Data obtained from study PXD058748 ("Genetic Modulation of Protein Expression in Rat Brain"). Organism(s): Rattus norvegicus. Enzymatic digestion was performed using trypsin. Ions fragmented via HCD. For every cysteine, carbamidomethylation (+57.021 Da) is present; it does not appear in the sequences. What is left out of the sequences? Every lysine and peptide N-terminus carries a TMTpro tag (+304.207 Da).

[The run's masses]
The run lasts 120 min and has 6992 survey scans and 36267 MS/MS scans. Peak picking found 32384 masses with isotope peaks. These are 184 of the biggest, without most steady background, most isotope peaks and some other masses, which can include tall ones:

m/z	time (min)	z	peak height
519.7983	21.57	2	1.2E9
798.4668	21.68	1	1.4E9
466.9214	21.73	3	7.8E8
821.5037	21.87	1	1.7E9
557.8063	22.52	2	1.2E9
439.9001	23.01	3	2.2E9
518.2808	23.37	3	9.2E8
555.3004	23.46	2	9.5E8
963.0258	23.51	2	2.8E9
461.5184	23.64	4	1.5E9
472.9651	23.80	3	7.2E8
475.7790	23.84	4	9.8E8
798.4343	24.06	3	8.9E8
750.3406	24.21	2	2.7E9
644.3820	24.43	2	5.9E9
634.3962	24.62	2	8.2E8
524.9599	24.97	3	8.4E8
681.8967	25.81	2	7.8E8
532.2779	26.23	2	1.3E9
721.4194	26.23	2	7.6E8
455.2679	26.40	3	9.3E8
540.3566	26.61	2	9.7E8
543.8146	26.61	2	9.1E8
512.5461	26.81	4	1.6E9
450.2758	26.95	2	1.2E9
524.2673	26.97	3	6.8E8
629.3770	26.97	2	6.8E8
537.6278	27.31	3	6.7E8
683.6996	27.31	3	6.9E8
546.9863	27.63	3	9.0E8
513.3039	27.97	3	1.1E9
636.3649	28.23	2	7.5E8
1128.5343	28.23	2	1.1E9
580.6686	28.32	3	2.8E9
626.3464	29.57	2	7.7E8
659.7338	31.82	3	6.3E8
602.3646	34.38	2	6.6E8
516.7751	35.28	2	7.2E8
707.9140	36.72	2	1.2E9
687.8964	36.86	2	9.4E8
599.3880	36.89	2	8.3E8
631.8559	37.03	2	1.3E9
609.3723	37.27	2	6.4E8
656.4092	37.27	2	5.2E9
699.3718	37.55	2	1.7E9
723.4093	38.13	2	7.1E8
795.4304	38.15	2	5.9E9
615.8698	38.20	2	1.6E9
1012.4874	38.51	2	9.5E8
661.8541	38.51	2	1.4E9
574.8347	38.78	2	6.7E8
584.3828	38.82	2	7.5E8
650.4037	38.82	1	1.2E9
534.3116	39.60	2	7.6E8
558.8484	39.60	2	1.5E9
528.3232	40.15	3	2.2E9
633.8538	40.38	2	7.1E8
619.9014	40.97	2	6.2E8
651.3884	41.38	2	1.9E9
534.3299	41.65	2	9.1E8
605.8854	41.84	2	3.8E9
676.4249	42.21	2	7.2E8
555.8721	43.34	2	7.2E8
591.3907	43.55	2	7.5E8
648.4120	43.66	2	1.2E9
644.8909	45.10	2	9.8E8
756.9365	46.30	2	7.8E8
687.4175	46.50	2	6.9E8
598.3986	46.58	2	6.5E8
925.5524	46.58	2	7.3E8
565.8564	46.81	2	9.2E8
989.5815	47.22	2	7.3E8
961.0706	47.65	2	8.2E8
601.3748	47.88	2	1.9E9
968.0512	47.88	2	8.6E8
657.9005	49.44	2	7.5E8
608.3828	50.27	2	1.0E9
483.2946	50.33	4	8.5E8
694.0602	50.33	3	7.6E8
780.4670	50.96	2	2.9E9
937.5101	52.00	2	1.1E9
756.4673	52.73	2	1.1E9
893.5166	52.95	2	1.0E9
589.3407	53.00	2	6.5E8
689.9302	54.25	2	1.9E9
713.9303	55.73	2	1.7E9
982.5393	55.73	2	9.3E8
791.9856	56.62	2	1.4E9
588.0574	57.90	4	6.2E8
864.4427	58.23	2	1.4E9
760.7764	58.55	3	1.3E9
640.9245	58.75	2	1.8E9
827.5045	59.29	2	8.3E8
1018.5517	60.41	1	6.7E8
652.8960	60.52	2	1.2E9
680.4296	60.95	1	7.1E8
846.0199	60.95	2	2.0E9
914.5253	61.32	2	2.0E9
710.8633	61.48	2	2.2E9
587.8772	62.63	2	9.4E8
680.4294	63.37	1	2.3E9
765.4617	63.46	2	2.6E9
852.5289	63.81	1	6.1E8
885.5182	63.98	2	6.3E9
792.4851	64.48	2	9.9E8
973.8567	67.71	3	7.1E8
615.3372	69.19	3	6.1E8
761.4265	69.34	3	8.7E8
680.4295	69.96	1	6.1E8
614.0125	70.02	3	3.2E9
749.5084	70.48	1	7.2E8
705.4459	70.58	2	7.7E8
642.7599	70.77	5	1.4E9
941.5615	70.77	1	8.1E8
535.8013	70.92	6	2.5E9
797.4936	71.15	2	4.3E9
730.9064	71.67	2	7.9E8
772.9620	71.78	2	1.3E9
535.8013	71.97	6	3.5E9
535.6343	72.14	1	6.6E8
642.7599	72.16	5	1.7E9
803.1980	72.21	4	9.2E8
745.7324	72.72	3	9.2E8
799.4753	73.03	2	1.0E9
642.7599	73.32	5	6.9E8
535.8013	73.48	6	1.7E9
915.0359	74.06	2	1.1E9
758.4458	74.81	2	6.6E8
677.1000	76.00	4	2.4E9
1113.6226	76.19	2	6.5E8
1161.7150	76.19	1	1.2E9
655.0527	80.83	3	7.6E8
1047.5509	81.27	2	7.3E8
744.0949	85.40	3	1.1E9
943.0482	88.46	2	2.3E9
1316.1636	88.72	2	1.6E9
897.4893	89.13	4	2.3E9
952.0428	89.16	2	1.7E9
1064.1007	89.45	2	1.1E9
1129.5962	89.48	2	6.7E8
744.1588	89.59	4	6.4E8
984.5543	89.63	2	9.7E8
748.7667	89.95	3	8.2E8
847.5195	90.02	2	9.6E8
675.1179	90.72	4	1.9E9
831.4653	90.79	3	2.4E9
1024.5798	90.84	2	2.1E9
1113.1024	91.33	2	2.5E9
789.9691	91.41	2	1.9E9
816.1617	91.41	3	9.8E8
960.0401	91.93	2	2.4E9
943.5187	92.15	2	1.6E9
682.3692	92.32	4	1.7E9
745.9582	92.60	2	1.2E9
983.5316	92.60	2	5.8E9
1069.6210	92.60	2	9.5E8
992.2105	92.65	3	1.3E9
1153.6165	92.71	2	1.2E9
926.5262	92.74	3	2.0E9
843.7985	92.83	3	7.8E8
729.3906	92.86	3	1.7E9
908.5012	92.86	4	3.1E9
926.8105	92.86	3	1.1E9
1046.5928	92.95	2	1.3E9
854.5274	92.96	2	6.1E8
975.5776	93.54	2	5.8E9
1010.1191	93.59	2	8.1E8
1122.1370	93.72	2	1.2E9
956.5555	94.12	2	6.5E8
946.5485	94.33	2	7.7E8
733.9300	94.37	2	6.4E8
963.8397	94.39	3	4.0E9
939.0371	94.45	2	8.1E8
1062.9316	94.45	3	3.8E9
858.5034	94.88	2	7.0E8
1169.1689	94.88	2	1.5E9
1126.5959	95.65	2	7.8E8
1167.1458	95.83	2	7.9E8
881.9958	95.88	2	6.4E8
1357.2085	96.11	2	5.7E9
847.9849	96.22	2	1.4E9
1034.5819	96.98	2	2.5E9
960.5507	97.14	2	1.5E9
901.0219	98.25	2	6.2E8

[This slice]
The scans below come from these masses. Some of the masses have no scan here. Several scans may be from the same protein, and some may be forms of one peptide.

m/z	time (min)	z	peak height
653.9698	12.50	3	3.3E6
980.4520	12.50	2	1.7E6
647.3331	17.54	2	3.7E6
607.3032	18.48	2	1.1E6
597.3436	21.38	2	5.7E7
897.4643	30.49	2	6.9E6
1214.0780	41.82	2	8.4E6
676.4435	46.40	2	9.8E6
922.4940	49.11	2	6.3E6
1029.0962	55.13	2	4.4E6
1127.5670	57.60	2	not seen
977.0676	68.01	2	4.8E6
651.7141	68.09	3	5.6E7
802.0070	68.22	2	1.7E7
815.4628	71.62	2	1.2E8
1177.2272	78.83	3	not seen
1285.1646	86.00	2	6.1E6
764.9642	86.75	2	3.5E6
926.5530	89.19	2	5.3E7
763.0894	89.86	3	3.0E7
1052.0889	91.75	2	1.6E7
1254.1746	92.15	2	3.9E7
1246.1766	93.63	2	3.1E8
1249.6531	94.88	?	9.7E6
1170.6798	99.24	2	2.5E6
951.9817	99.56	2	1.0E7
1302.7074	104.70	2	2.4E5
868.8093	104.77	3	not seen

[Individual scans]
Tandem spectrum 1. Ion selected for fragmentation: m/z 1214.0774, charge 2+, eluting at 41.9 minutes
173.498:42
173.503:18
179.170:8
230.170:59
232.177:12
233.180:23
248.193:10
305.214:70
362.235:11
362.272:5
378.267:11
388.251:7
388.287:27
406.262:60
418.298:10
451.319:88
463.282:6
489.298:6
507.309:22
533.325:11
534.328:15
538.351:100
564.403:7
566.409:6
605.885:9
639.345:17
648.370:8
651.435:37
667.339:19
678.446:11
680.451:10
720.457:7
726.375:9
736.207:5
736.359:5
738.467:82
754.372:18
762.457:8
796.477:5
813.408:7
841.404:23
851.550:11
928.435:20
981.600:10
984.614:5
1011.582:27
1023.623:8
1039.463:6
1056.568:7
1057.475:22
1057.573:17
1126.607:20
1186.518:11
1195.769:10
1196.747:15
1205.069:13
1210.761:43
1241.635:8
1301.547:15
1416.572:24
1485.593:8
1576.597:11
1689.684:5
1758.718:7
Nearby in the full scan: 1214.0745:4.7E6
Ions assigned:
y1+	451.319
y2+	538.351
y3+	651.435
y4+	738.467
y5+	851.550
y6+	1011.582
y7+	1126.607
y8+	1241.635
b1+	406.262
b2+	507.309
b3+	667.339
b4+	754.372
b5+	841.404
b6+	928.435
b7+	1057.475
b8+	1186.518
b9+	1301.547
b10+	1416.572
b11+	1576.597
b12+	1689.684
y4-H2O+	720.457
b2-H2O+	489.298
b4-H2O+	736.359
b7-H2O+	1039.463
b13-H2O+	1758.718
a1+	378.267
a3+	639.345
a4+	726.375
a5+	813.408
prec-H2O++	1205.069
tag ion	305.214
Peptide call: TTCSSSEEDDCISLSK, 0.99
Source protein: Mitochondrial fission regulator 1-like (Mtfr1l, Q5XII9)

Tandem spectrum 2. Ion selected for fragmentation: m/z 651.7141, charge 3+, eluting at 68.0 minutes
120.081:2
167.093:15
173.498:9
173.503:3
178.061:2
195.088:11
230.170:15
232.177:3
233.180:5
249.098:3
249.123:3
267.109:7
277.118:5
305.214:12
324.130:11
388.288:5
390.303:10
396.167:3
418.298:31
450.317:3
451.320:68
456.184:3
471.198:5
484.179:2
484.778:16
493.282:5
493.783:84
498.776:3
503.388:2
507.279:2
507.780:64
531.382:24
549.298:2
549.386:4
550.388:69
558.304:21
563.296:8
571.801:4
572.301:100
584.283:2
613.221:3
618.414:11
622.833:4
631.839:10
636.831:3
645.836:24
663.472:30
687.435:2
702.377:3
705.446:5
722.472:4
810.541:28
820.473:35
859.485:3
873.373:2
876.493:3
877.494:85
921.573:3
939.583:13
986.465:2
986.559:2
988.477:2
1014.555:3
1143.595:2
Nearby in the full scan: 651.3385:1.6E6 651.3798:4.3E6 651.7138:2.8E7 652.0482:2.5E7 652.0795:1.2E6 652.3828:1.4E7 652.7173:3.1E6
Ions assigned:
y1+	451.320
y2+	550.388
y3+	663.472
y4+	810.541
y5+	939.583
b1+	418.298
b2+	531.382
b3+	618.414
b4+	705.446
b5+	820.473
b6+	877.494
b7+	1014.555
b7++	507.780
b8+	1143.595
b8++	572.301
b9++	645.836
b10++	702.377
y5-H2O+	921.573
b4-H2O+	687.435
b6-H2O+	859.485
b7-H2O++	498.776
b8-H2O++	563.296
b9-H2O++	636.831
a1+	390.303
a2+	503.388
a7+	986.559
internal-GH-CO	167.093
internal-GH	195.088
internal-HE-H2O	249.098
internal-EF-CO	249.123
internal-HE	267.109
internal-EF	277.118
internal-GHE	324.130
internal-GHEF	471.198
imm(F)	120.081
tag ion	305.214
Peptide call: LISSDGHEFIVK, 0.99
Source protein: Elongin-C (Eloc, P83941)

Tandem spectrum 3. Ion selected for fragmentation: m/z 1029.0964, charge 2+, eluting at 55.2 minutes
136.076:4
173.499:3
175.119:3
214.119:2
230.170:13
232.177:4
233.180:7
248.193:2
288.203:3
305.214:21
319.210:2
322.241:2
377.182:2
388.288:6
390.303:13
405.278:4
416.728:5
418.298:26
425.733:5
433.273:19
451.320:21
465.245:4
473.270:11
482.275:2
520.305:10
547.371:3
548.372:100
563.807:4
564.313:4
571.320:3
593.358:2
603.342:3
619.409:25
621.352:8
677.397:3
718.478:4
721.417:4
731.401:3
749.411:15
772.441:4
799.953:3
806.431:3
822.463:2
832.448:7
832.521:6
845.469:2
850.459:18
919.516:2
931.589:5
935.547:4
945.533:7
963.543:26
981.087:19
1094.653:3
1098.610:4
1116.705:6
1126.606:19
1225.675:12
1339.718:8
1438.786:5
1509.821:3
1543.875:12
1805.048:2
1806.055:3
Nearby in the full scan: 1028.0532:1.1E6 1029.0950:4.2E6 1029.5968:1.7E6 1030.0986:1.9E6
Ions assigned:
y1+	451.320
y2+	548.372
y3+	619.409
y4+	718.478
y5+	832.521
y6+	931.589
y7+	1094.653
b1+	433.273
b2+	520.305
b3+	621.352
b4+	749.411
b5+	850.459
b6+	963.543
b7+	1126.606
b8+	1225.675
b9+	1339.718
b10+	1438.786
b11+	1509.821
b3-H2O+	603.342
b4-H2O+	731.401
b5-H2O+	832.448
b6-H2O+	945.533
a1+	405.278
a3+	593.358
a4+	721.417
a5+	822.463
a6+	935.547
a7+	1098.610
internal-VN	214.119
internal-YVN	377.182
imm(Y)	136.076
tag ion	305.214
Peptide call: QSTQTLYVNVAPK, 0.99
Source protein: Vascular cell adhesion protein 1 (Vcam1, P29534)

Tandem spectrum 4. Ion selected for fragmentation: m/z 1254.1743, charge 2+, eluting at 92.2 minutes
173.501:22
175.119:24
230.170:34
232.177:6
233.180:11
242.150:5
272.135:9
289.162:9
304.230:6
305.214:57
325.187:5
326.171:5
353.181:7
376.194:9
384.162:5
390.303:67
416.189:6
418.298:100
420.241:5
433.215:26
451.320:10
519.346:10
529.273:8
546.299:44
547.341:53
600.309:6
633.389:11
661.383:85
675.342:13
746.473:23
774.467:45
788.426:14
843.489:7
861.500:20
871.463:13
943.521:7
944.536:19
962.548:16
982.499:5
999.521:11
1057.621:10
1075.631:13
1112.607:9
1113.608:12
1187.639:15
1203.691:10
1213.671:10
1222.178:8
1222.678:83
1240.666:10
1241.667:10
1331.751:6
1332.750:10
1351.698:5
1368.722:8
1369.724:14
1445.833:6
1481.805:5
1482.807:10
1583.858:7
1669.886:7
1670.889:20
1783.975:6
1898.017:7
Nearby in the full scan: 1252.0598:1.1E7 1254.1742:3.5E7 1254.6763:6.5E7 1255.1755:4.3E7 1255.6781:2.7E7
Ions assigned:
y1+	175.119
y2+	289.162
y3+	376.194
y4+	433.215
y5+	546.299
y6+	675.342
y7+	788.426
b1+	418.298
b2+	547.341
b3+	661.383
b4+	774.467
b5+	861.500
b6+	962.548
b7+	1075.631
b8+	1203.691
b9+	1331.751
y2-NH3+	272.135
y4-NH3+	416.189
y5-NH3+	529.273
y8-CH4SO+	871.463
y9-CH4SO+	999.521
y10-CH4SO+	1112.607
y11-CH4SO+	1240.666
y12-CH4SO+	1368.722
y13-CH4SO+	1481.805
y15-CH4SO+	1669.886
b5-H2O+	843.489
b6-H2O+	944.536
b7-H2O+	1057.621
a1+	390.303
a2+	519.346
a3+	633.389
a4+	746.473
prec-CH4SO++	1222.178
internal-LQ	242.150
tag ion	305.214
y10-CH4SO+ isotope	1113.608
y11-CH4SO+ isotope	1241.667
b9+ isotope	1332.750
Peptide call: IENISTLQQLQM(ox)LELGSNR, 0.99
Source protein: Protein phosphatase 1 regulatory subunit 7 (Ppp1r7, Q5HZV9)

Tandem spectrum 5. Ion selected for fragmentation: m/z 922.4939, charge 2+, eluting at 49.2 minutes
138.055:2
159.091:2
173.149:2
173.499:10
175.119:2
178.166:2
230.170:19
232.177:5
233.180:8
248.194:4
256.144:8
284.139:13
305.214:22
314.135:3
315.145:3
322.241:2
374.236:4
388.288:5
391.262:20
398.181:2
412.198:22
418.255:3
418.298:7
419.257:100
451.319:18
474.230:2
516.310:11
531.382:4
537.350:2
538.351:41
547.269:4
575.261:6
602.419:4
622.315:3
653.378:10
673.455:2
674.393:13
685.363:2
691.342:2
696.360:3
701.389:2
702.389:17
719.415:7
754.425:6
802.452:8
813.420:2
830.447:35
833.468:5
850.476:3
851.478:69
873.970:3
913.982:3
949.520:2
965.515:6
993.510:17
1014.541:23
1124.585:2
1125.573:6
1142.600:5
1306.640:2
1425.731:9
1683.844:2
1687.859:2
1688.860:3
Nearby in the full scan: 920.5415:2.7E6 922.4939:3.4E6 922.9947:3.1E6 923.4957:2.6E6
Ions assigned:
y1+	451.319
y2+	538.351
y3+	653.378
y4+	754.425
y5+	851.478
y6+	1014.541
y7+	1142.600
y9+	1425.731
b1+	419.257
b2+	516.310
b3+	702.389
b4+	830.447
b5+	993.510
b8+	1306.640
y5-H2O+	833.468
y7-H2O+	1124.585
y7-NH3+	1125.573
b3-NH3+	685.363
b4-NH3+	813.420
a1+	391.262
a3+	674.393
a4+	802.452
a5+	965.515
prec-NH3++	913.982
internal-PW-CO	256.144
internal-PW	284.139
internal-PTD	314.135
internal-WQ	315.145
internal-PWQ	412.198
internal-PWQY	575.261
imm(W)	159.091
tag ion	305.214
Peptide call: NPWQYPTDSK, 0.99
Source protein: 2-hydroxyacyl-CoA lyase 1 (Hacl1, Q8CHM7)

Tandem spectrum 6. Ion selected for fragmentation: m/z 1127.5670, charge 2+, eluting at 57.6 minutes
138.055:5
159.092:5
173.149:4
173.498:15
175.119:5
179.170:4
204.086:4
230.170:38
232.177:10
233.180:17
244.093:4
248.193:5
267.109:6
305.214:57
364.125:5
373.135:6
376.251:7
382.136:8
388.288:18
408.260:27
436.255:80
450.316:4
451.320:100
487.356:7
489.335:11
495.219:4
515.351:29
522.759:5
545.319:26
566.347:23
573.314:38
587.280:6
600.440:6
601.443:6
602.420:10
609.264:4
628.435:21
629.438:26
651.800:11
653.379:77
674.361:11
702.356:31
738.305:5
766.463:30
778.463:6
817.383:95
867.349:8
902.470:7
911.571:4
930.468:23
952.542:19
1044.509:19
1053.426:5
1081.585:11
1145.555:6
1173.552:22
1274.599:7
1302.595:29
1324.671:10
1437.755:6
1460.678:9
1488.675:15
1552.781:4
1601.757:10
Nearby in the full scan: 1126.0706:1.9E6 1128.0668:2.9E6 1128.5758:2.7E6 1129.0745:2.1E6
Ions assigned:
y1+	451.320
y2+	566.347
y3+	653.379
y4+	766.463
y5+	952.542
y6+	1081.585
y8+	1324.671
y9+	1437.755
y10+	1552.781
b1+	436.255
b2+	573.314
b3+	702.356
b4+	817.383
b5+	930.468
b6+	1044.509
b6++	522.759
b7+	1173.552
b7++	587.280
b8+	1302.595
b8++	651.800
b9+	1488.675
b10+	1601.757
a1+	408.260
a2+	545.319
a3+	674.361
a5+	902.470
a7+	1145.555
a8+	1274.599
a9+	1460.678
internal-NE	244.093
internal-HE	267.109
internal-HED-H2O	364.125
internal-NEE	373.135
internal-HED	382.136
internal-HEDI	495.219
imm(W)	159.092
tag ion	305.214
Peptide call: MHEDINEEWISDK, 0.99
Source protein: NADH-ubiquinone oxidoreductase 75 kDa subunit, mitochondrial (Ndufs1, Q66HF1)

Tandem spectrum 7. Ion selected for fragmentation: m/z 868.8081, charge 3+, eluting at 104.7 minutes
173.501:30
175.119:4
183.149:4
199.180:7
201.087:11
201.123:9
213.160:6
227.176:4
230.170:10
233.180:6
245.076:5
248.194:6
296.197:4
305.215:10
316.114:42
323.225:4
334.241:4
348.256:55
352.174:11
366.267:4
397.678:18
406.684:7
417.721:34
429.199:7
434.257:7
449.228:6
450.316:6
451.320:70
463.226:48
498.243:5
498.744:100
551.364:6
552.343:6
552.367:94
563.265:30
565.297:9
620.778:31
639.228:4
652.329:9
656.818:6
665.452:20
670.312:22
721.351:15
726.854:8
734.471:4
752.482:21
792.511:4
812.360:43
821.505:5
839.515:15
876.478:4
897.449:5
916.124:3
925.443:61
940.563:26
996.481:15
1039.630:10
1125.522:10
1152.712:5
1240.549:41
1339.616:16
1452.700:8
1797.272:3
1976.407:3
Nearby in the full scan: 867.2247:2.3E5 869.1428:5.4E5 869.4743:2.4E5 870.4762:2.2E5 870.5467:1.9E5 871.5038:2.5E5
Ions assigned:
y1+	451.320
y2+	552.367
y3+	665.452
y4+	752.482
y5+	839.515
y6+	940.563
y7+	1039.630
y8+	1152.712
b1+	434.257
b2+	565.297
b3+	652.329
b4+	812.360
b5+	925.443
b6+	996.481
b7+	1125.522
b8+	1240.549
b9+	1339.616
b10+	1452.700
y4-H2O+	734.471
y5-H2O+	821.505
a5+	897.449
internal-II-CO	199.180
internal-AE	201.087
internal-VT	201.123
internal-VI	213.160
internal-II	227.176
internal-ED	245.076
internal-AED	316.114
internal-IAED	429.199
tag ion	305.215
Peptide call: EMSCIAEDVIIVTSSLTK, 0.99
Source protein: Coatomer subunit gamma-1 (Copg1, Q4AEF8)

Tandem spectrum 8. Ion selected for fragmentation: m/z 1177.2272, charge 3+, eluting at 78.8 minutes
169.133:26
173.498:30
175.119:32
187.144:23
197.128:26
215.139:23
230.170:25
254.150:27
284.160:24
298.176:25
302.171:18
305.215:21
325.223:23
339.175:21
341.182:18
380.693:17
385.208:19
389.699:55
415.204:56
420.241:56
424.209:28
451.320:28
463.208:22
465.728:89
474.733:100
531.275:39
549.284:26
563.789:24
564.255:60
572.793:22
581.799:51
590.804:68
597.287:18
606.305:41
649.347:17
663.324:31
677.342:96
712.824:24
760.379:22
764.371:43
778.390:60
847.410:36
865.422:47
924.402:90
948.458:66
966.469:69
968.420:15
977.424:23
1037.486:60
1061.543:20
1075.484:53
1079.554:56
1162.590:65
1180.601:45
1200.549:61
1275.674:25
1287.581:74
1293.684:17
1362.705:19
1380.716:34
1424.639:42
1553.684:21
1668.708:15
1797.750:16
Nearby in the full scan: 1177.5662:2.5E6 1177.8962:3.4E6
Ions assigned:
y1+	175.119
y3+	463.208
y4+	564.255
y5+	663.324
y6+	764.371
y7+	924.402
y8+	1037.486
y9+	1200.549
y10+	1287.581
y11+	1424.639
y11++	712.824
y12+	1553.684
y13+	1668.708
y14+	1797.750
y16++	977.424
y18++	1075.484
b1+	420.241
b2+	549.284
b3+	606.305
b4+	677.342
b5+	778.390
b6+	865.422
b7+	966.469
b8+	1079.554
b9+	1180.601
b10+	1293.684
b11+	1380.716
y16-H2O++	968.420
b2-H2O+	531.275
b5-H2O+	760.379
b6-H2O+	847.410
b7-H2O+	948.458
b8-H2O+	1061.543
b9-H2O+	1162.590
b10-H2O+	1275.674
b11-H2O+	1362.705
a4+	649.347
internal-PV-CO	169.133
internal-TL-CO	187.144
internal-PV	197.128
internal-TL	215.139
internal-PVG	254.150
internal-SPV	284.160
internal-LSP	298.176
internal-STL	302.171
internal-SPVG	341.182
internal-VGVE	385.208
internal-PVGVED	597.287
tag ion	305.215
Peptide call: DEGATSTLTLSPVGVEDEHSYLCTVTCQR, 0.99
Source protein: Vascular cell adhesion protein 1 (Vcam1, P29534)

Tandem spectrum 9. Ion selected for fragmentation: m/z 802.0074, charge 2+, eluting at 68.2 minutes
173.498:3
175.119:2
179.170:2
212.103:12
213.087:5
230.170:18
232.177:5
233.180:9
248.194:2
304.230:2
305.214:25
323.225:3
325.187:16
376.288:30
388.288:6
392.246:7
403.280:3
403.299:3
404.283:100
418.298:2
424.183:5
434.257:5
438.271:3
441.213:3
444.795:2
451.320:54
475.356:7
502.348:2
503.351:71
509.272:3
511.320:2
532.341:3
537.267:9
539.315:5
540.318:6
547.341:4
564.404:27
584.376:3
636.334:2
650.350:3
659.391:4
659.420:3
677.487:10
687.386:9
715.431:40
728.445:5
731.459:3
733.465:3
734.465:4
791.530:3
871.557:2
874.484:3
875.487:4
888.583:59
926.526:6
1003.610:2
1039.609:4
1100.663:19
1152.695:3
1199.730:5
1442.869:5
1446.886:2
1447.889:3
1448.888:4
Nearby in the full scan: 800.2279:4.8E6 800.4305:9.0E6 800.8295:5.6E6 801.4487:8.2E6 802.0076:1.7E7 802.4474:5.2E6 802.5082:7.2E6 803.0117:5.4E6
Ions assigned:
y1+	451.320
y2+	564.404
y3+	677.487
y4+	791.530
y5+	888.583
y5++	444.795
y6+	1003.610
y7+	1100.663
y8+	1199.730
b1+	404.283
b2+	503.351
b4+	715.431
b6+	926.526
b7+	1039.609
b8+	1152.695
y5-NH3+	871.557
a1+	376.288
a2+	475.356
internal-PN	212.103
internal-PD	213.087
internal-PNI	325.187
internal-PDPN	424.183
internal-PNII	438.271
internal-PDPNI	537.267
internal-PDPNII	650.350
tag ion	305.214
Peptide call: VVPDPNIIK, 0.99
Source protein: RNA helicase (Ddx19b, A0A8I6GAE6)

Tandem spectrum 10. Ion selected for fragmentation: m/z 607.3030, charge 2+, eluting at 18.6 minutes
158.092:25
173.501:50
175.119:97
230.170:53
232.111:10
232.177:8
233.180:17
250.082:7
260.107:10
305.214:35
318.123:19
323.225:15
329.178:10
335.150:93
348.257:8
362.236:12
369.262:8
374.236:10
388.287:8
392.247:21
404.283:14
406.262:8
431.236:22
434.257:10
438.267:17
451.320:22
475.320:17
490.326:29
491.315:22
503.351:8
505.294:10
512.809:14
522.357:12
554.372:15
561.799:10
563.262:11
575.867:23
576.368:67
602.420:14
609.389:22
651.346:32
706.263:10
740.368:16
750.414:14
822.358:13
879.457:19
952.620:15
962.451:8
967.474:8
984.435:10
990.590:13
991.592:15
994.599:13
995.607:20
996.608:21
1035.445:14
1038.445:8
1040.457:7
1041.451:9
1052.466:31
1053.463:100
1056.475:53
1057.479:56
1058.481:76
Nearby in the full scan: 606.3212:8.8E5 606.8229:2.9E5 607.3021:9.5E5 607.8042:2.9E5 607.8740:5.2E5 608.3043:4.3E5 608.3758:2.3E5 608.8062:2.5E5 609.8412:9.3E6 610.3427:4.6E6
Ions assigned:
y1+	175.119
y2+	335.150
y4+	563.262
y6+	822.358
b1+	392.247
b2+	491.315
b3+	651.346
b4+	750.414
b5+	879.457
y1-NH3+	158.092
y2-NH3+	318.123
y5-NH3+	706.263
tag ion	305.214
Peptide call: SVCVECR, 0.85
Source protein: Zinc finger protein 483 (Zfp483, A6KDV6)

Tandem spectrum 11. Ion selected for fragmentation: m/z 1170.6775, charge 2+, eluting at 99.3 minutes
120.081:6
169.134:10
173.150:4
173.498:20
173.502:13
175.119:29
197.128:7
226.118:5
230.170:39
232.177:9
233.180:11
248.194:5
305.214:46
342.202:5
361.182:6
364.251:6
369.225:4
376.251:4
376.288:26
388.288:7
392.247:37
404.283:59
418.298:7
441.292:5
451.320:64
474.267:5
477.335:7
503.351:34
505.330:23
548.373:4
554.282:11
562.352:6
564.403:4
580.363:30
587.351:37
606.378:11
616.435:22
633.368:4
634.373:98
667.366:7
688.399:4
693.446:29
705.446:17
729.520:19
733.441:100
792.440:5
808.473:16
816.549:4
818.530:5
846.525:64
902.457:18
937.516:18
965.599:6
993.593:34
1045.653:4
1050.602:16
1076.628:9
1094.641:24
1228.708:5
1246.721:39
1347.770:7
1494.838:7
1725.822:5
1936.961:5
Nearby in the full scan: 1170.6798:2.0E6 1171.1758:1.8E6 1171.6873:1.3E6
Ions assigned:
y1+	451.320
y2+	580.363
y3+	693.446
y4+	808.473
y5+	937.516
y6+	1050.602
y8+	1246.721
y9+	1347.770
y10+	1494.838
b1+	392.247
b2+	505.330
b3+	634.373
b4+	733.441
b5+	846.525
b6+	993.593
b7+	1094.641
y2-H2O+	562.352
y8-H2O+	1228.708
b7-H2O+	1076.628
a1+	364.251
a2+	477.335
a3+	606.378
a4+	705.446
a5+	818.530
a6+	965.599
internal-PV-CO	169.134
internal-PV	197.128
internal-LEV	342.202
internal-PVIED	554.282
internal-PVIEDI	667.366
imm(F)	120.081
tag ion	305.214
Peptide call: SLEVIFTPVIEDIEK, 0.99
Source protein: Vascular cell adhesion protein 1 (Vcam1, P29534)

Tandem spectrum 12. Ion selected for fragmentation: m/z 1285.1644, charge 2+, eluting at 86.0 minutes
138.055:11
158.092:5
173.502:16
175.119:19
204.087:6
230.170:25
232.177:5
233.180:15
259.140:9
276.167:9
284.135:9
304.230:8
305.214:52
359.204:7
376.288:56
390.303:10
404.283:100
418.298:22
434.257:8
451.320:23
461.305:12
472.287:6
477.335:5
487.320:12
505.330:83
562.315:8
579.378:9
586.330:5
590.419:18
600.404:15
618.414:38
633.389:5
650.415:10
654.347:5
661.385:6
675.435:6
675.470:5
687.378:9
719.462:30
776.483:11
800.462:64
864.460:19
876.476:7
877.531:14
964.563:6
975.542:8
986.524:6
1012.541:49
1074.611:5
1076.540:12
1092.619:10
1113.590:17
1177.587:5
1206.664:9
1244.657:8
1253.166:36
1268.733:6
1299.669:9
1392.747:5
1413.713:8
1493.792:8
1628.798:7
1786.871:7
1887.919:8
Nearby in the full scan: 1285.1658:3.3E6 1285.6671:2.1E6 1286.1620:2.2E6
Ions assigned:
y1+	175.119
y2+	276.167
y7+	864.460
y9+	1076.540
y10+	1177.587
b1+	404.283
b2+	505.330
b3+	618.414
b4+	719.462
b5+	776.483
b6+	877.531
b7+	964.563
b8+	1092.619
b9+	1206.664
b10+	1392.747
b11+	1493.792
y1-NH3+	158.092
y2-NH3+	259.140
y3-CH4SO+	359.204
y4-CH4SO+	472.287
y5-CH4SO+	586.330
y6-CH4SO+	687.378
y7-CH4SO+	800.462
y9-CH4SO+	1012.541
y10-CH4SO+	1113.590
y11-CH4SO+	1299.669
y12-CH4SO+	1413.713
y14-CH4SO+	1628.798
y16-CH4SO+	1786.871
y17-CH4SO+	1887.919
b2-H2O+	487.320
b3-H2O+	600.404
b8-H2O+	1074.611
a1+	376.288
a2+	477.335
a3+	590.419
prec-CH4SO++	1253.166
internal-PDLTNL	654.347
tag ion	305.214
Peptide call: VTITGTSQNWTPDLTNLM(ox)TR, 0.99
Source protein: Olfactory marker protein (Omp, P08523)

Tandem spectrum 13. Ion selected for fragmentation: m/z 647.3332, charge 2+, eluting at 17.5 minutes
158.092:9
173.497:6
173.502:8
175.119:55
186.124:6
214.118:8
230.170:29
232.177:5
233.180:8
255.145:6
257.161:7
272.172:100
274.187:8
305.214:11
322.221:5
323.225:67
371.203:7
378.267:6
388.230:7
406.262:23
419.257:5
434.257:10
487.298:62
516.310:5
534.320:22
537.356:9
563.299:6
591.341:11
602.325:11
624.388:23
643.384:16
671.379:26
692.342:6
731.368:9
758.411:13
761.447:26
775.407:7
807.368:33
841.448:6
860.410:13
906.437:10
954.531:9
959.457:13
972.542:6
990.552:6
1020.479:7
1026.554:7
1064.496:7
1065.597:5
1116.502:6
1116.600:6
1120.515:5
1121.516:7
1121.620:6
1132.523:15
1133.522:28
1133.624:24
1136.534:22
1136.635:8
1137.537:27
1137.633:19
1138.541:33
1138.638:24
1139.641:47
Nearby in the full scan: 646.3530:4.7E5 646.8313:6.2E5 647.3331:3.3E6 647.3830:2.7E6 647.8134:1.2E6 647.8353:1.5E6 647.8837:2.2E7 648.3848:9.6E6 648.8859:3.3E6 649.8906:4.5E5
Ions assigned:
y1+	175.119
y2+	274.187
y3+	388.230
y4+	487.298
y5+	602.325
y6+	731.368
y7+	860.410
b1+	434.257
b2+	563.299
b3+	692.342
b4+	807.368
b5+	906.437
b6+	1020.479
y1-NH3+	158.092
y2-NH3+	257.161
y3-NH3+	371.203
a1+	406.262
tag ion	305.214
Peptide call: EEEDVNVR, 0.99
Source protein: Rho guanine nucleotide exchange factor 12 (Arhgef12, A0A0G2K860)

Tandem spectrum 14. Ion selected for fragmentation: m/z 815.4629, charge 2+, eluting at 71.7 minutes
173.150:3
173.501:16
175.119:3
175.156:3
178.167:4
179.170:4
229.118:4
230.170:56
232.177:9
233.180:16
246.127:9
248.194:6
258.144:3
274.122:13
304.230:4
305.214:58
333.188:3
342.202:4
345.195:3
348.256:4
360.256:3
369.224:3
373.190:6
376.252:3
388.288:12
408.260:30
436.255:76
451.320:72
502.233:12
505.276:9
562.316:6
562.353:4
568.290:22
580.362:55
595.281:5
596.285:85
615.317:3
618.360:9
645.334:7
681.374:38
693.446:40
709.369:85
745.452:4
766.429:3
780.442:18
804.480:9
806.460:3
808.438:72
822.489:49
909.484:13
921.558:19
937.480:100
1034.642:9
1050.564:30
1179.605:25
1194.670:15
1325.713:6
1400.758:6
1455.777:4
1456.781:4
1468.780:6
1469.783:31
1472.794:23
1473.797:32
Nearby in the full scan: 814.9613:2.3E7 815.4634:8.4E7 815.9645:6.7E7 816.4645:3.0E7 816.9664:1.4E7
Ions assigned:
y1+	451.320
y2+	580.362
y3+	693.446
y4+	822.489
y5+	921.558
y6+	1034.642
y7+	1194.670
b1+	436.255
b2+	596.285
b3+	709.369
b4+	808.438
b5+	937.480
b6+	1050.564
b7+	1179.605
y2-H2O+	562.353
y4-H2O+	804.480
a1+	408.260
a2+	568.290
a3+	681.374
a4+	780.442
a5+	909.484
prec-H2O++	806.460
internal-VE	229.118
internal-CL-CO	246.127
internal-CL	274.122
internal-LVE	342.202
internal-CLV	373.190
internal-CLVE	502.233
tag ion	305.214
Peptide call: MCLVEIEK, 0.99
Source protein: NADH-ubiquinone oxidoreductase 75 kDa subunit, mitochondrial (Ndufs1, Q66HF1)

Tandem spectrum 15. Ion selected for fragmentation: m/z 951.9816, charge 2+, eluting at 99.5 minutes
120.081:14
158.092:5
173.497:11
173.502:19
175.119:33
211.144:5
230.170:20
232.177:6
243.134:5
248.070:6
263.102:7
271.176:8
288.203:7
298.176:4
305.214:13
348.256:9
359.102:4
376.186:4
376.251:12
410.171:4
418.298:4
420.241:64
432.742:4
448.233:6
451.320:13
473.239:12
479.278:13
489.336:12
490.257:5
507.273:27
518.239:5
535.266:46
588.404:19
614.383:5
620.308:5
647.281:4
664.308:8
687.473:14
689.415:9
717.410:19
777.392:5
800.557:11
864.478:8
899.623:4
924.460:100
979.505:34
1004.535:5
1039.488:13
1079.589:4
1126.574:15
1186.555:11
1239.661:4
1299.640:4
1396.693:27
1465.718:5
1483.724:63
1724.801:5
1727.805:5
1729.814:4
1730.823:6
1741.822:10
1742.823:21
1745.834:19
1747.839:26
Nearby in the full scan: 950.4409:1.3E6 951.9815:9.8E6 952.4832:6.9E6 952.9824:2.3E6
Ions assigned:
y1+	175.119
y2+	288.203
y3+	448.233
y4+	535.266
y5+	664.308
y6+	777.392
y7+	924.460
y8+	1039.488
y9+	1186.555
y10+	1299.640
y11+	1396.693
y12+	1483.724
b1+	420.241
b2+	507.273
b4+	717.410
b5+	864.478
b6+	979.505
b7+	1126.574
b8+	1239.661
y1-NH3+	158.092
y2-NH3+	271.176
y4-NH3+	518.239
y5-NH3+	647.281
y12-H2O+	1465.718
a2+	479.278
a4+	689.415
internal-PL	211.144
internal-IE	243.134
internal-SC	248.070
internal-FD	263.102
internal-SPL	298.176
internal-LFD	376.186
internal-FDF	410.171
internal-PLFD	473.239
internal-PLFDF	620.308
imm(F)	120.081
tag ion	305.214
Peptide call: DSPLFDFIESCLR, 0.99
Source protein: Coatomer subunit gamma-1 (Copg1, Q4AEF8)

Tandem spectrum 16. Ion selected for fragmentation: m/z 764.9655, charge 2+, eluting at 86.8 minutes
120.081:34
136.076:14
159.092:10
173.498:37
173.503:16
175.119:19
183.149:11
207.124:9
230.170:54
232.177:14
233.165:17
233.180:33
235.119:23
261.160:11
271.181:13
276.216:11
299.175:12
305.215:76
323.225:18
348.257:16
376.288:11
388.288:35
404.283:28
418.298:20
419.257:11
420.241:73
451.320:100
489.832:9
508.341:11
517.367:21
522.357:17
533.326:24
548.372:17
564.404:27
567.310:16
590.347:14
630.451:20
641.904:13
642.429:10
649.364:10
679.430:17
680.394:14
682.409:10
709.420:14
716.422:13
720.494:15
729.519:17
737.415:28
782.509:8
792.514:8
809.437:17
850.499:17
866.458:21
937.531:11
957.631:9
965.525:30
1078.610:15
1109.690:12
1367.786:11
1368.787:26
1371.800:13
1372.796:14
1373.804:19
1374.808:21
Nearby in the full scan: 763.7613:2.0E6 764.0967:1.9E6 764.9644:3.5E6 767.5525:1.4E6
Ions assigned:
y1+	451.320
y2+	564.404
y4+	720.494
y7+	1109.690
b1+	420.241
b2+	567.310
b3+	680.394
b4+	809.437
b5+	866.458
b6+	965.525
b7+	1078.610
a6+	937.531
imm(F)	120.081
tag ion	305.215
Peptide call: DFLEGVIK, 0.99
Source protein: DOP1 leucine zipper like protein A (Dop1a, D4A0Y2)

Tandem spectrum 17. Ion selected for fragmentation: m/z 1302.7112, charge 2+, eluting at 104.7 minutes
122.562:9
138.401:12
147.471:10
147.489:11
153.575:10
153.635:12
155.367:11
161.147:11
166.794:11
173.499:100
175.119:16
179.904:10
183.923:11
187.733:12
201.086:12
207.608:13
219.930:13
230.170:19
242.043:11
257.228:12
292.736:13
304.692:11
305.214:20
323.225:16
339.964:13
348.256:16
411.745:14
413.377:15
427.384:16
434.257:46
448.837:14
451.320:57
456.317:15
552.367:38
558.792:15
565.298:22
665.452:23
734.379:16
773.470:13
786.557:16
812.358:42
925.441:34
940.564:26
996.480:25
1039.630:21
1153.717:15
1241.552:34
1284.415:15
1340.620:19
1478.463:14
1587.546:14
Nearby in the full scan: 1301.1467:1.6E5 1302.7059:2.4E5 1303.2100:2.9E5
Same neutral mass as scan 7, at another charge and at about the same time. The peaks in common include scan 7's b4+, b5+, b6+, y1+, y2+, y3+, y6+ and y7+.
Ions assigned:
y1+	451.320
y2+	552.367
y3+	665.452
y6+	940.564
y7+	1039.630
b1+	434.257
b2+	565.298
b4+	812.358
b5+	925.441
b6+	996.480
tag ion	305.214
Peptide call: EMSCIAEDVIIVTSSLTK, 0.99
Source protein: Coatomer subunit gamma-1 (Copg1, Q4AEF8)

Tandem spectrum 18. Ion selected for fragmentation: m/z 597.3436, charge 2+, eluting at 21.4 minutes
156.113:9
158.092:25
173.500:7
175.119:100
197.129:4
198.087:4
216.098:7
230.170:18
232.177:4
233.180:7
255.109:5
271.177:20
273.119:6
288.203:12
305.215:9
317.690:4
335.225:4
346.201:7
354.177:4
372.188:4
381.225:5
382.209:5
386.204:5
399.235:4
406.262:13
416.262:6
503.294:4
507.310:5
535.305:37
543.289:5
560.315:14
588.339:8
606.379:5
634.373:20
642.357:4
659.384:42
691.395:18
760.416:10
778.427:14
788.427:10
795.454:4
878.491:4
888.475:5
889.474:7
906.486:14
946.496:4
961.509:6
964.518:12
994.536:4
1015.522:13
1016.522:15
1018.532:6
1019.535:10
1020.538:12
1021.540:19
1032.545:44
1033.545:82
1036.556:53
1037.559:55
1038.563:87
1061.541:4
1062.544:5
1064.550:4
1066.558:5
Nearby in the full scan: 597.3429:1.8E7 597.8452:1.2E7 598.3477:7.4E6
Ions assigned:
y1+	175.119
y2+	288.203
y3+	416.262
y4+	503.294
y5+	560.315
y6+	659.384
y7+	788.427
b1+	406.262
b2+	535.305
b3+	634.373
b4+	691.395
b5+	778.427
b6+	906.486
y1-NH3+	158.092
y2-NH3+	271.177
y3-NH3+	399.235
y5-NH3+	543.289
y6-NH3+	642.357
y7-NH3++	386.204
b5-H2O+	760.416
b6-H2O+	888.475
a2+	507.310
a3+	606.379
a6+	878.491
prec-H2O++	588.339
internal-SQ-H2O	198.087
internal-SQ	216.098
internal-GSQ-H2O	255.109
internal-GSQ	273.119
internal-VGSQ	372.188
tag ion	305.215
Peptide call: TEVGSQLR, 0.99
Source protein: Vascular cell adhesion protein 1 (Vcam1, P29534)

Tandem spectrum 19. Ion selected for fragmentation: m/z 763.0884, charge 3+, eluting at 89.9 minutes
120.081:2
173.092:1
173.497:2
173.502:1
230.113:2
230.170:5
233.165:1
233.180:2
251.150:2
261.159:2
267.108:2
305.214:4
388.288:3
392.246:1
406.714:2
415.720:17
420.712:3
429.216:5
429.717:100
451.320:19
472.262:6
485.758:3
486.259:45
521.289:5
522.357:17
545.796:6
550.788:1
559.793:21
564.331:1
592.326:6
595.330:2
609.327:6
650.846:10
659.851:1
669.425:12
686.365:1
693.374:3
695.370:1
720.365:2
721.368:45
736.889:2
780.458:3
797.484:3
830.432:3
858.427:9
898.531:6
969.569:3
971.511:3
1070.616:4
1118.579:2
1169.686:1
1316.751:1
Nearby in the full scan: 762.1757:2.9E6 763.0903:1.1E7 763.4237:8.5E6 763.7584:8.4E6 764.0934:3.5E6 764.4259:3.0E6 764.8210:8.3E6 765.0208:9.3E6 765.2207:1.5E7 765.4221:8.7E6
Ions assigned:
y1+	451.320
y2+	522.357
y3+	669.425
y4+	797.484
y5+	898.531
y6+	969.569
y7+	1070.616
y8+	1169.686
y9+	1316.751
b1+	392.246
b2+	521.289
b3+	592.326
b4+	721.368
b5+	858.427
b5++	429.717
b6+	971.511
b6++	486.259
b7+	1118.579
b7++	559.793
b8++	609.327
b9++	659.851
b10++	695.370
y4-NH3+	780.458
b5-H2O++	420.712
b7-H2O++	550.788
b9-H2O++	650.846
b10-H2O++	686.365
b11-H2O++	736.889
a3+	564.331
a4+	693.374
a5+	830.432
internal-TA	173.092
internal-TQ	230.113
internal-LF-CO	233.165
internal-HL	251.150
internal-LF	261.159
internal-EH	267.108
imm(F)	120.081
tag ion	305.214
Peptide call: SEAEHLFVTATQFAK, 0.99
Source protein: Rho guanine nucleotide exchange factor 12 (Arhgef12, A0A0G2K860)

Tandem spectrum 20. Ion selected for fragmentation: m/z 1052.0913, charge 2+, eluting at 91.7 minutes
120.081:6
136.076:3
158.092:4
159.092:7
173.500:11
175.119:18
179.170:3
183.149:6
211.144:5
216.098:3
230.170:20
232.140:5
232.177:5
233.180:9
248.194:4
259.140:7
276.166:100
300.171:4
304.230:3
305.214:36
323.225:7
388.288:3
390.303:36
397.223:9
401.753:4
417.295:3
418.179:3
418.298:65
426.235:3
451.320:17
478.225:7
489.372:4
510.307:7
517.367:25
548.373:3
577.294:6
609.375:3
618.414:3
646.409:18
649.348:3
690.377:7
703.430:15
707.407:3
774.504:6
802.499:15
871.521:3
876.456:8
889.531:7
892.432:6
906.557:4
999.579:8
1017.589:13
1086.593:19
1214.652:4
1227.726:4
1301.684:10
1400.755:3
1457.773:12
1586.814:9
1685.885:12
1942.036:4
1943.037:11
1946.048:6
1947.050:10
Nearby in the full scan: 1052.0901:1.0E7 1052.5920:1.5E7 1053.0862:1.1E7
Ions assigned:
y1+	175.119
y2+	276.166
y4+	478.225
y5+	577.294
y6+	690.377
y7+	876.456
y9+	1086.593
y10+	1214.652
y11+	1301.684
y12+	1400.755
y13+	1457.773
y14+	1586.814
y15+	1685.885
b1+	418.298
b2+	517.367
b3+	646.409
b4+	703.430
b5+	802.499
b6+	889.531
b7+	1017.589
b9+	1227.726
y1-NH3+	158.092
y2-NH3+	259.140
b6-H2O+	871.521
b7-H2O+	999.579
a1+	390.303
a2+	489.372
a3+	618.414
a5+	774.504
internal-PI-CO	183.149
internal-PI	211.144
internal-SQ	216.098
internal-IW	300.171
internal-PIW	397.223
internal-SQPI	426.235
internal-PIWL	510.307
internal-PIWLV	609.375
imm(W)	159.092
tag ion	305.214
Peptide call: IVEGVSQPIWLVSDTR, 0.99
Source protein: Phosphomevalonate kinase (Pmvk, F7FJH6)

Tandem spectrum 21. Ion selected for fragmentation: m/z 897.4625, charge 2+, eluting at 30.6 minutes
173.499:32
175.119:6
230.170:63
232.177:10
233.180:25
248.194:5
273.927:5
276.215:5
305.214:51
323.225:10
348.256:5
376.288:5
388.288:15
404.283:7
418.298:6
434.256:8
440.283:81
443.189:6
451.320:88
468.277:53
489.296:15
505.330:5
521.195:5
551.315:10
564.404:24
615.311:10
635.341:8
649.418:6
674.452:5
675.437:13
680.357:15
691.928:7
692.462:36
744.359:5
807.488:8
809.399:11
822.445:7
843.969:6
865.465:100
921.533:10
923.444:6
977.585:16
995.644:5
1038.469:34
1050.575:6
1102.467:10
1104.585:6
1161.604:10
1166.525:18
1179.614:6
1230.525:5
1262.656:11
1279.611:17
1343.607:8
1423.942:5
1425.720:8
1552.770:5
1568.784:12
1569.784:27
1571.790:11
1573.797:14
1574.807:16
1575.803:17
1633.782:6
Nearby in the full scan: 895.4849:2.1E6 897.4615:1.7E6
Ions assigned:
y1+	451.320
y2+	564.404
y3+	692.462
y4+	807.488
y5+	921.533
y6+	1050.575
y7+	1179.614
b1+	468.277
b2+	615.311
b3+	744.359
b6+	1102.467
b7+	1230.525
b8+	1343.607
y3-H2O+	674.452
y3-NH3+	675.437
y7-H2O+	1161.604
y8-CH4SO+	1262.656
b2-CH4SO+	551.315
b3-CH4SO+	680.357
b4-CH4SO+	809.399
b5-CH4SO+	923.444
b6-CH4SO+	1038.469
b7-CH4SO+	1166.525
b8-CH4SO+	1279.611
a1+	440.283
prec-CH4SO++	865.465
tag ion	305.214
Peptide call: YM(ox)EENDQLK, 0.99
Source protein: B-cell receptor-associated protein (Bcap31, A0A0G2JXK2)

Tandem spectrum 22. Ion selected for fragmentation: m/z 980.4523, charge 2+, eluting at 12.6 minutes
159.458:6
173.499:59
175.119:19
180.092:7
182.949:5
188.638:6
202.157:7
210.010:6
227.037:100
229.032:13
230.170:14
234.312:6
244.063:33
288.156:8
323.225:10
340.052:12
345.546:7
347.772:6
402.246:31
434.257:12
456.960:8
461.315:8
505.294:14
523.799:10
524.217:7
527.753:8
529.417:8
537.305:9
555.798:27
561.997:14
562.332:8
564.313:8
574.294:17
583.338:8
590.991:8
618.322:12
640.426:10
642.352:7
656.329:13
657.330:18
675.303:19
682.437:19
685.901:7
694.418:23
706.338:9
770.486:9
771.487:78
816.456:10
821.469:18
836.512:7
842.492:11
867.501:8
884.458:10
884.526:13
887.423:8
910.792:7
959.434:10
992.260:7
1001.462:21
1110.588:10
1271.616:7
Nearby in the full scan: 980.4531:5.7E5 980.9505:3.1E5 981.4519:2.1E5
Ions assigned:
y1+	175.119
y4+	402.246
y6+	574.294
y9+	887.423
y10+	1001.462
b1+	434.257
b2+	505.294
b3+	642.352
b6+	959.434
Peptide call: EAHSDDNPSEGDGAVR, 0.99
Source protein: Rho guanine nucleotide exchange factor 12 (Arhgef12, A0A0G2K860)

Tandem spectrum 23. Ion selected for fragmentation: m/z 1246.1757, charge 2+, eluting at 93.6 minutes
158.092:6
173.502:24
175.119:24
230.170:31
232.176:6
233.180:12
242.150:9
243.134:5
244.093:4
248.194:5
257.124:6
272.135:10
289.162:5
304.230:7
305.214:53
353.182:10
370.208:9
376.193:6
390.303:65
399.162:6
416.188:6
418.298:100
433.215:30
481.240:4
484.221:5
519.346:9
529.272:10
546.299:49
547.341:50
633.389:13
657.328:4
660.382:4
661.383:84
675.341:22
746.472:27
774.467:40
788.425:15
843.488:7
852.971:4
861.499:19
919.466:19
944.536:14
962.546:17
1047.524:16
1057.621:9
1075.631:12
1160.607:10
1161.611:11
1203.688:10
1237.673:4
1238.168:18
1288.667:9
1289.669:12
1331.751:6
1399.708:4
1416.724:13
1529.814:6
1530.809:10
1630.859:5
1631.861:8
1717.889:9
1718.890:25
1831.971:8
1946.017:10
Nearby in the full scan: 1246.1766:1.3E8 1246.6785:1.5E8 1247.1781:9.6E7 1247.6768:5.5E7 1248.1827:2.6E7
Compared with scan 4, this peptide measures about 16.00 Da lighter. The peaks in common include that scan's b9+, y1+, y2+, y3+, y4+, y5+, y6+ and y7+.
Ions assigned:
y1+	175.119
y2+	289.162
y3+	376.193
y4+	433.215
y5+	546.299
y6+	675.341
y7+	788.425
y8+	919.466
y9+	1047.524
y10+	1160.607
y11+	1288.667
y12+	1416.724
y13+	1529.814
y14+	1630.859
y15+	1717.889
b1+	418.298
b2+	547.341
b3+	661.383
b4+	774.467
b5+	861.499
b6+	962.546
b7+	1075.631
b8+	1203.688
b9+	1331.751
y1-NH3+	158.092
y2-NH3+	272.135
y4-NH3+	416.188
y5-NH3+	529.272
y6-H2O+	657.328
y12-NH3+	1399.708
b5-H2O+	843.488
b6-H2O+	944.536
b7-H2O+	1057.621
a1+	390.303
a2+	519.346
a3+	633.389
a4+	746.472
prec-NH3++	1237.673
internal-LQ	242.150
internal-LE	243.134
internal-EN	244.093
internal-QQ	257.124
internal-LQQ	370.208
tag ion	305.214
y10+ isotope	1161.611
y11+ isotope	1289.669
y13+ isotope	1530.809
y14+ isotope	1631.861
Peptide call: IENISTLQQLQMLELGSNR, 0.99
Source protein: Protein phosphatase 1 regulatory subunit 7 (Ppp1r7, Q5HZV9)

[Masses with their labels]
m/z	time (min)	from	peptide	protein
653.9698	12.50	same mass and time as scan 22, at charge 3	EAHSDDNPSEGDGAVR	Arhgef12
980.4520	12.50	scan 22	EAHSDDNPSEGDGAVR	Arhgef12
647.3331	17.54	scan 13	EEEDVNVR	Arhgef12
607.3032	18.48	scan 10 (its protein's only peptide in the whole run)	SVCVECR	Zfp483 (rests on one peptide)
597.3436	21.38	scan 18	TEVGSQLR	Vcam1
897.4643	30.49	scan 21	YM(ox)EENDQLK	Bcap31
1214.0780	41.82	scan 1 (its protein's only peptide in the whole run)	TTCSSSEEDDCISLSK	Mtfr1l (rests on one peptide)
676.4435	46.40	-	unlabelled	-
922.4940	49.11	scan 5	NPWQYPTDSK	Hacl1
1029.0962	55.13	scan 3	QSTQTLYVNVAPK	Vcam1
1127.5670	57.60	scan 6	MHEDINEEWISDK	Ndufs1
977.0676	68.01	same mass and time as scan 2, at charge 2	LISSDGHEFIVK	Eloc
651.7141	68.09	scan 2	LISSDGHEFIVK	Eloc
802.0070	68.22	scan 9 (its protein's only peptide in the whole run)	VVPDPNIIK	Ddx19b (rests on one peptide)
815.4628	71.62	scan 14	MCLVEIEK	Ndufs1
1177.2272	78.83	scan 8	DEGATSTLTLSPVGVEDEHSYLCTVTCQR	Vcam1
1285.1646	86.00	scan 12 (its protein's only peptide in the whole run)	VTITGTSQNWTPDLTNLM(ox)TR	Omp (rests on one peptide)
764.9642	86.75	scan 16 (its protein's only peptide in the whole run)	DFLEGVIK	Dop1a (rests on one peptide)
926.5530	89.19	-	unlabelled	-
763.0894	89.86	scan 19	SEAEHLFVTATQFAK	Arhgef12
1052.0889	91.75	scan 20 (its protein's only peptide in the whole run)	IVEGVSQPIWLVSDTR	Pmvk (rests on one peptide)
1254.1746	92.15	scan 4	IENISTLQQLQM(ox)LELGSNR	Ppp1r7
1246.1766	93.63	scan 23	IENISTLQQLQMLELGSNR	Ppp1r7
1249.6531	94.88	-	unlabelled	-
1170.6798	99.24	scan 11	SLEVIFTPVIEDIEK	Vcam1
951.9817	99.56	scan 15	DSPLFDFIESCLR	Copg1
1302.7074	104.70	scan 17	EMSCIAEDVIIVTSSLTK	Copg1
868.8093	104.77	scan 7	EMSCIAEDVIIVTSSLTK	Copg1

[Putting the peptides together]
- Scans 3, 8, 11 and 18: 4 peptides of Vascular cell adhesion protein 1 (Vcam1, P29534). These scans cover residues 177-191, 361-389, 500-512 and 672-679 of its 739 residues.
- Scans 6 and 14: 2 peptides of NADH-ubiquinone oxidoreductase 75 kDa subunit, mitochondrial (Ndufs1, Q66HF1). These scans cover residues 77-84 and 277-289 of its 727 residues.
- Scans 7, 15 and 17: 2 peptides of Coatomer subunit gamma-1 (Copg1, Q4AEF8). These scans cover residues 94-111 and 248-260 of its 874 residues.
- Scans 13, 19 and 22: 3 peptides of Rho guanine nucleotide exchange factor 12 (Arhgef12, A0A0G2K860). These scans cover residues 1200-1214, 1384-1399 and 1401-1408 of its 1542 residues.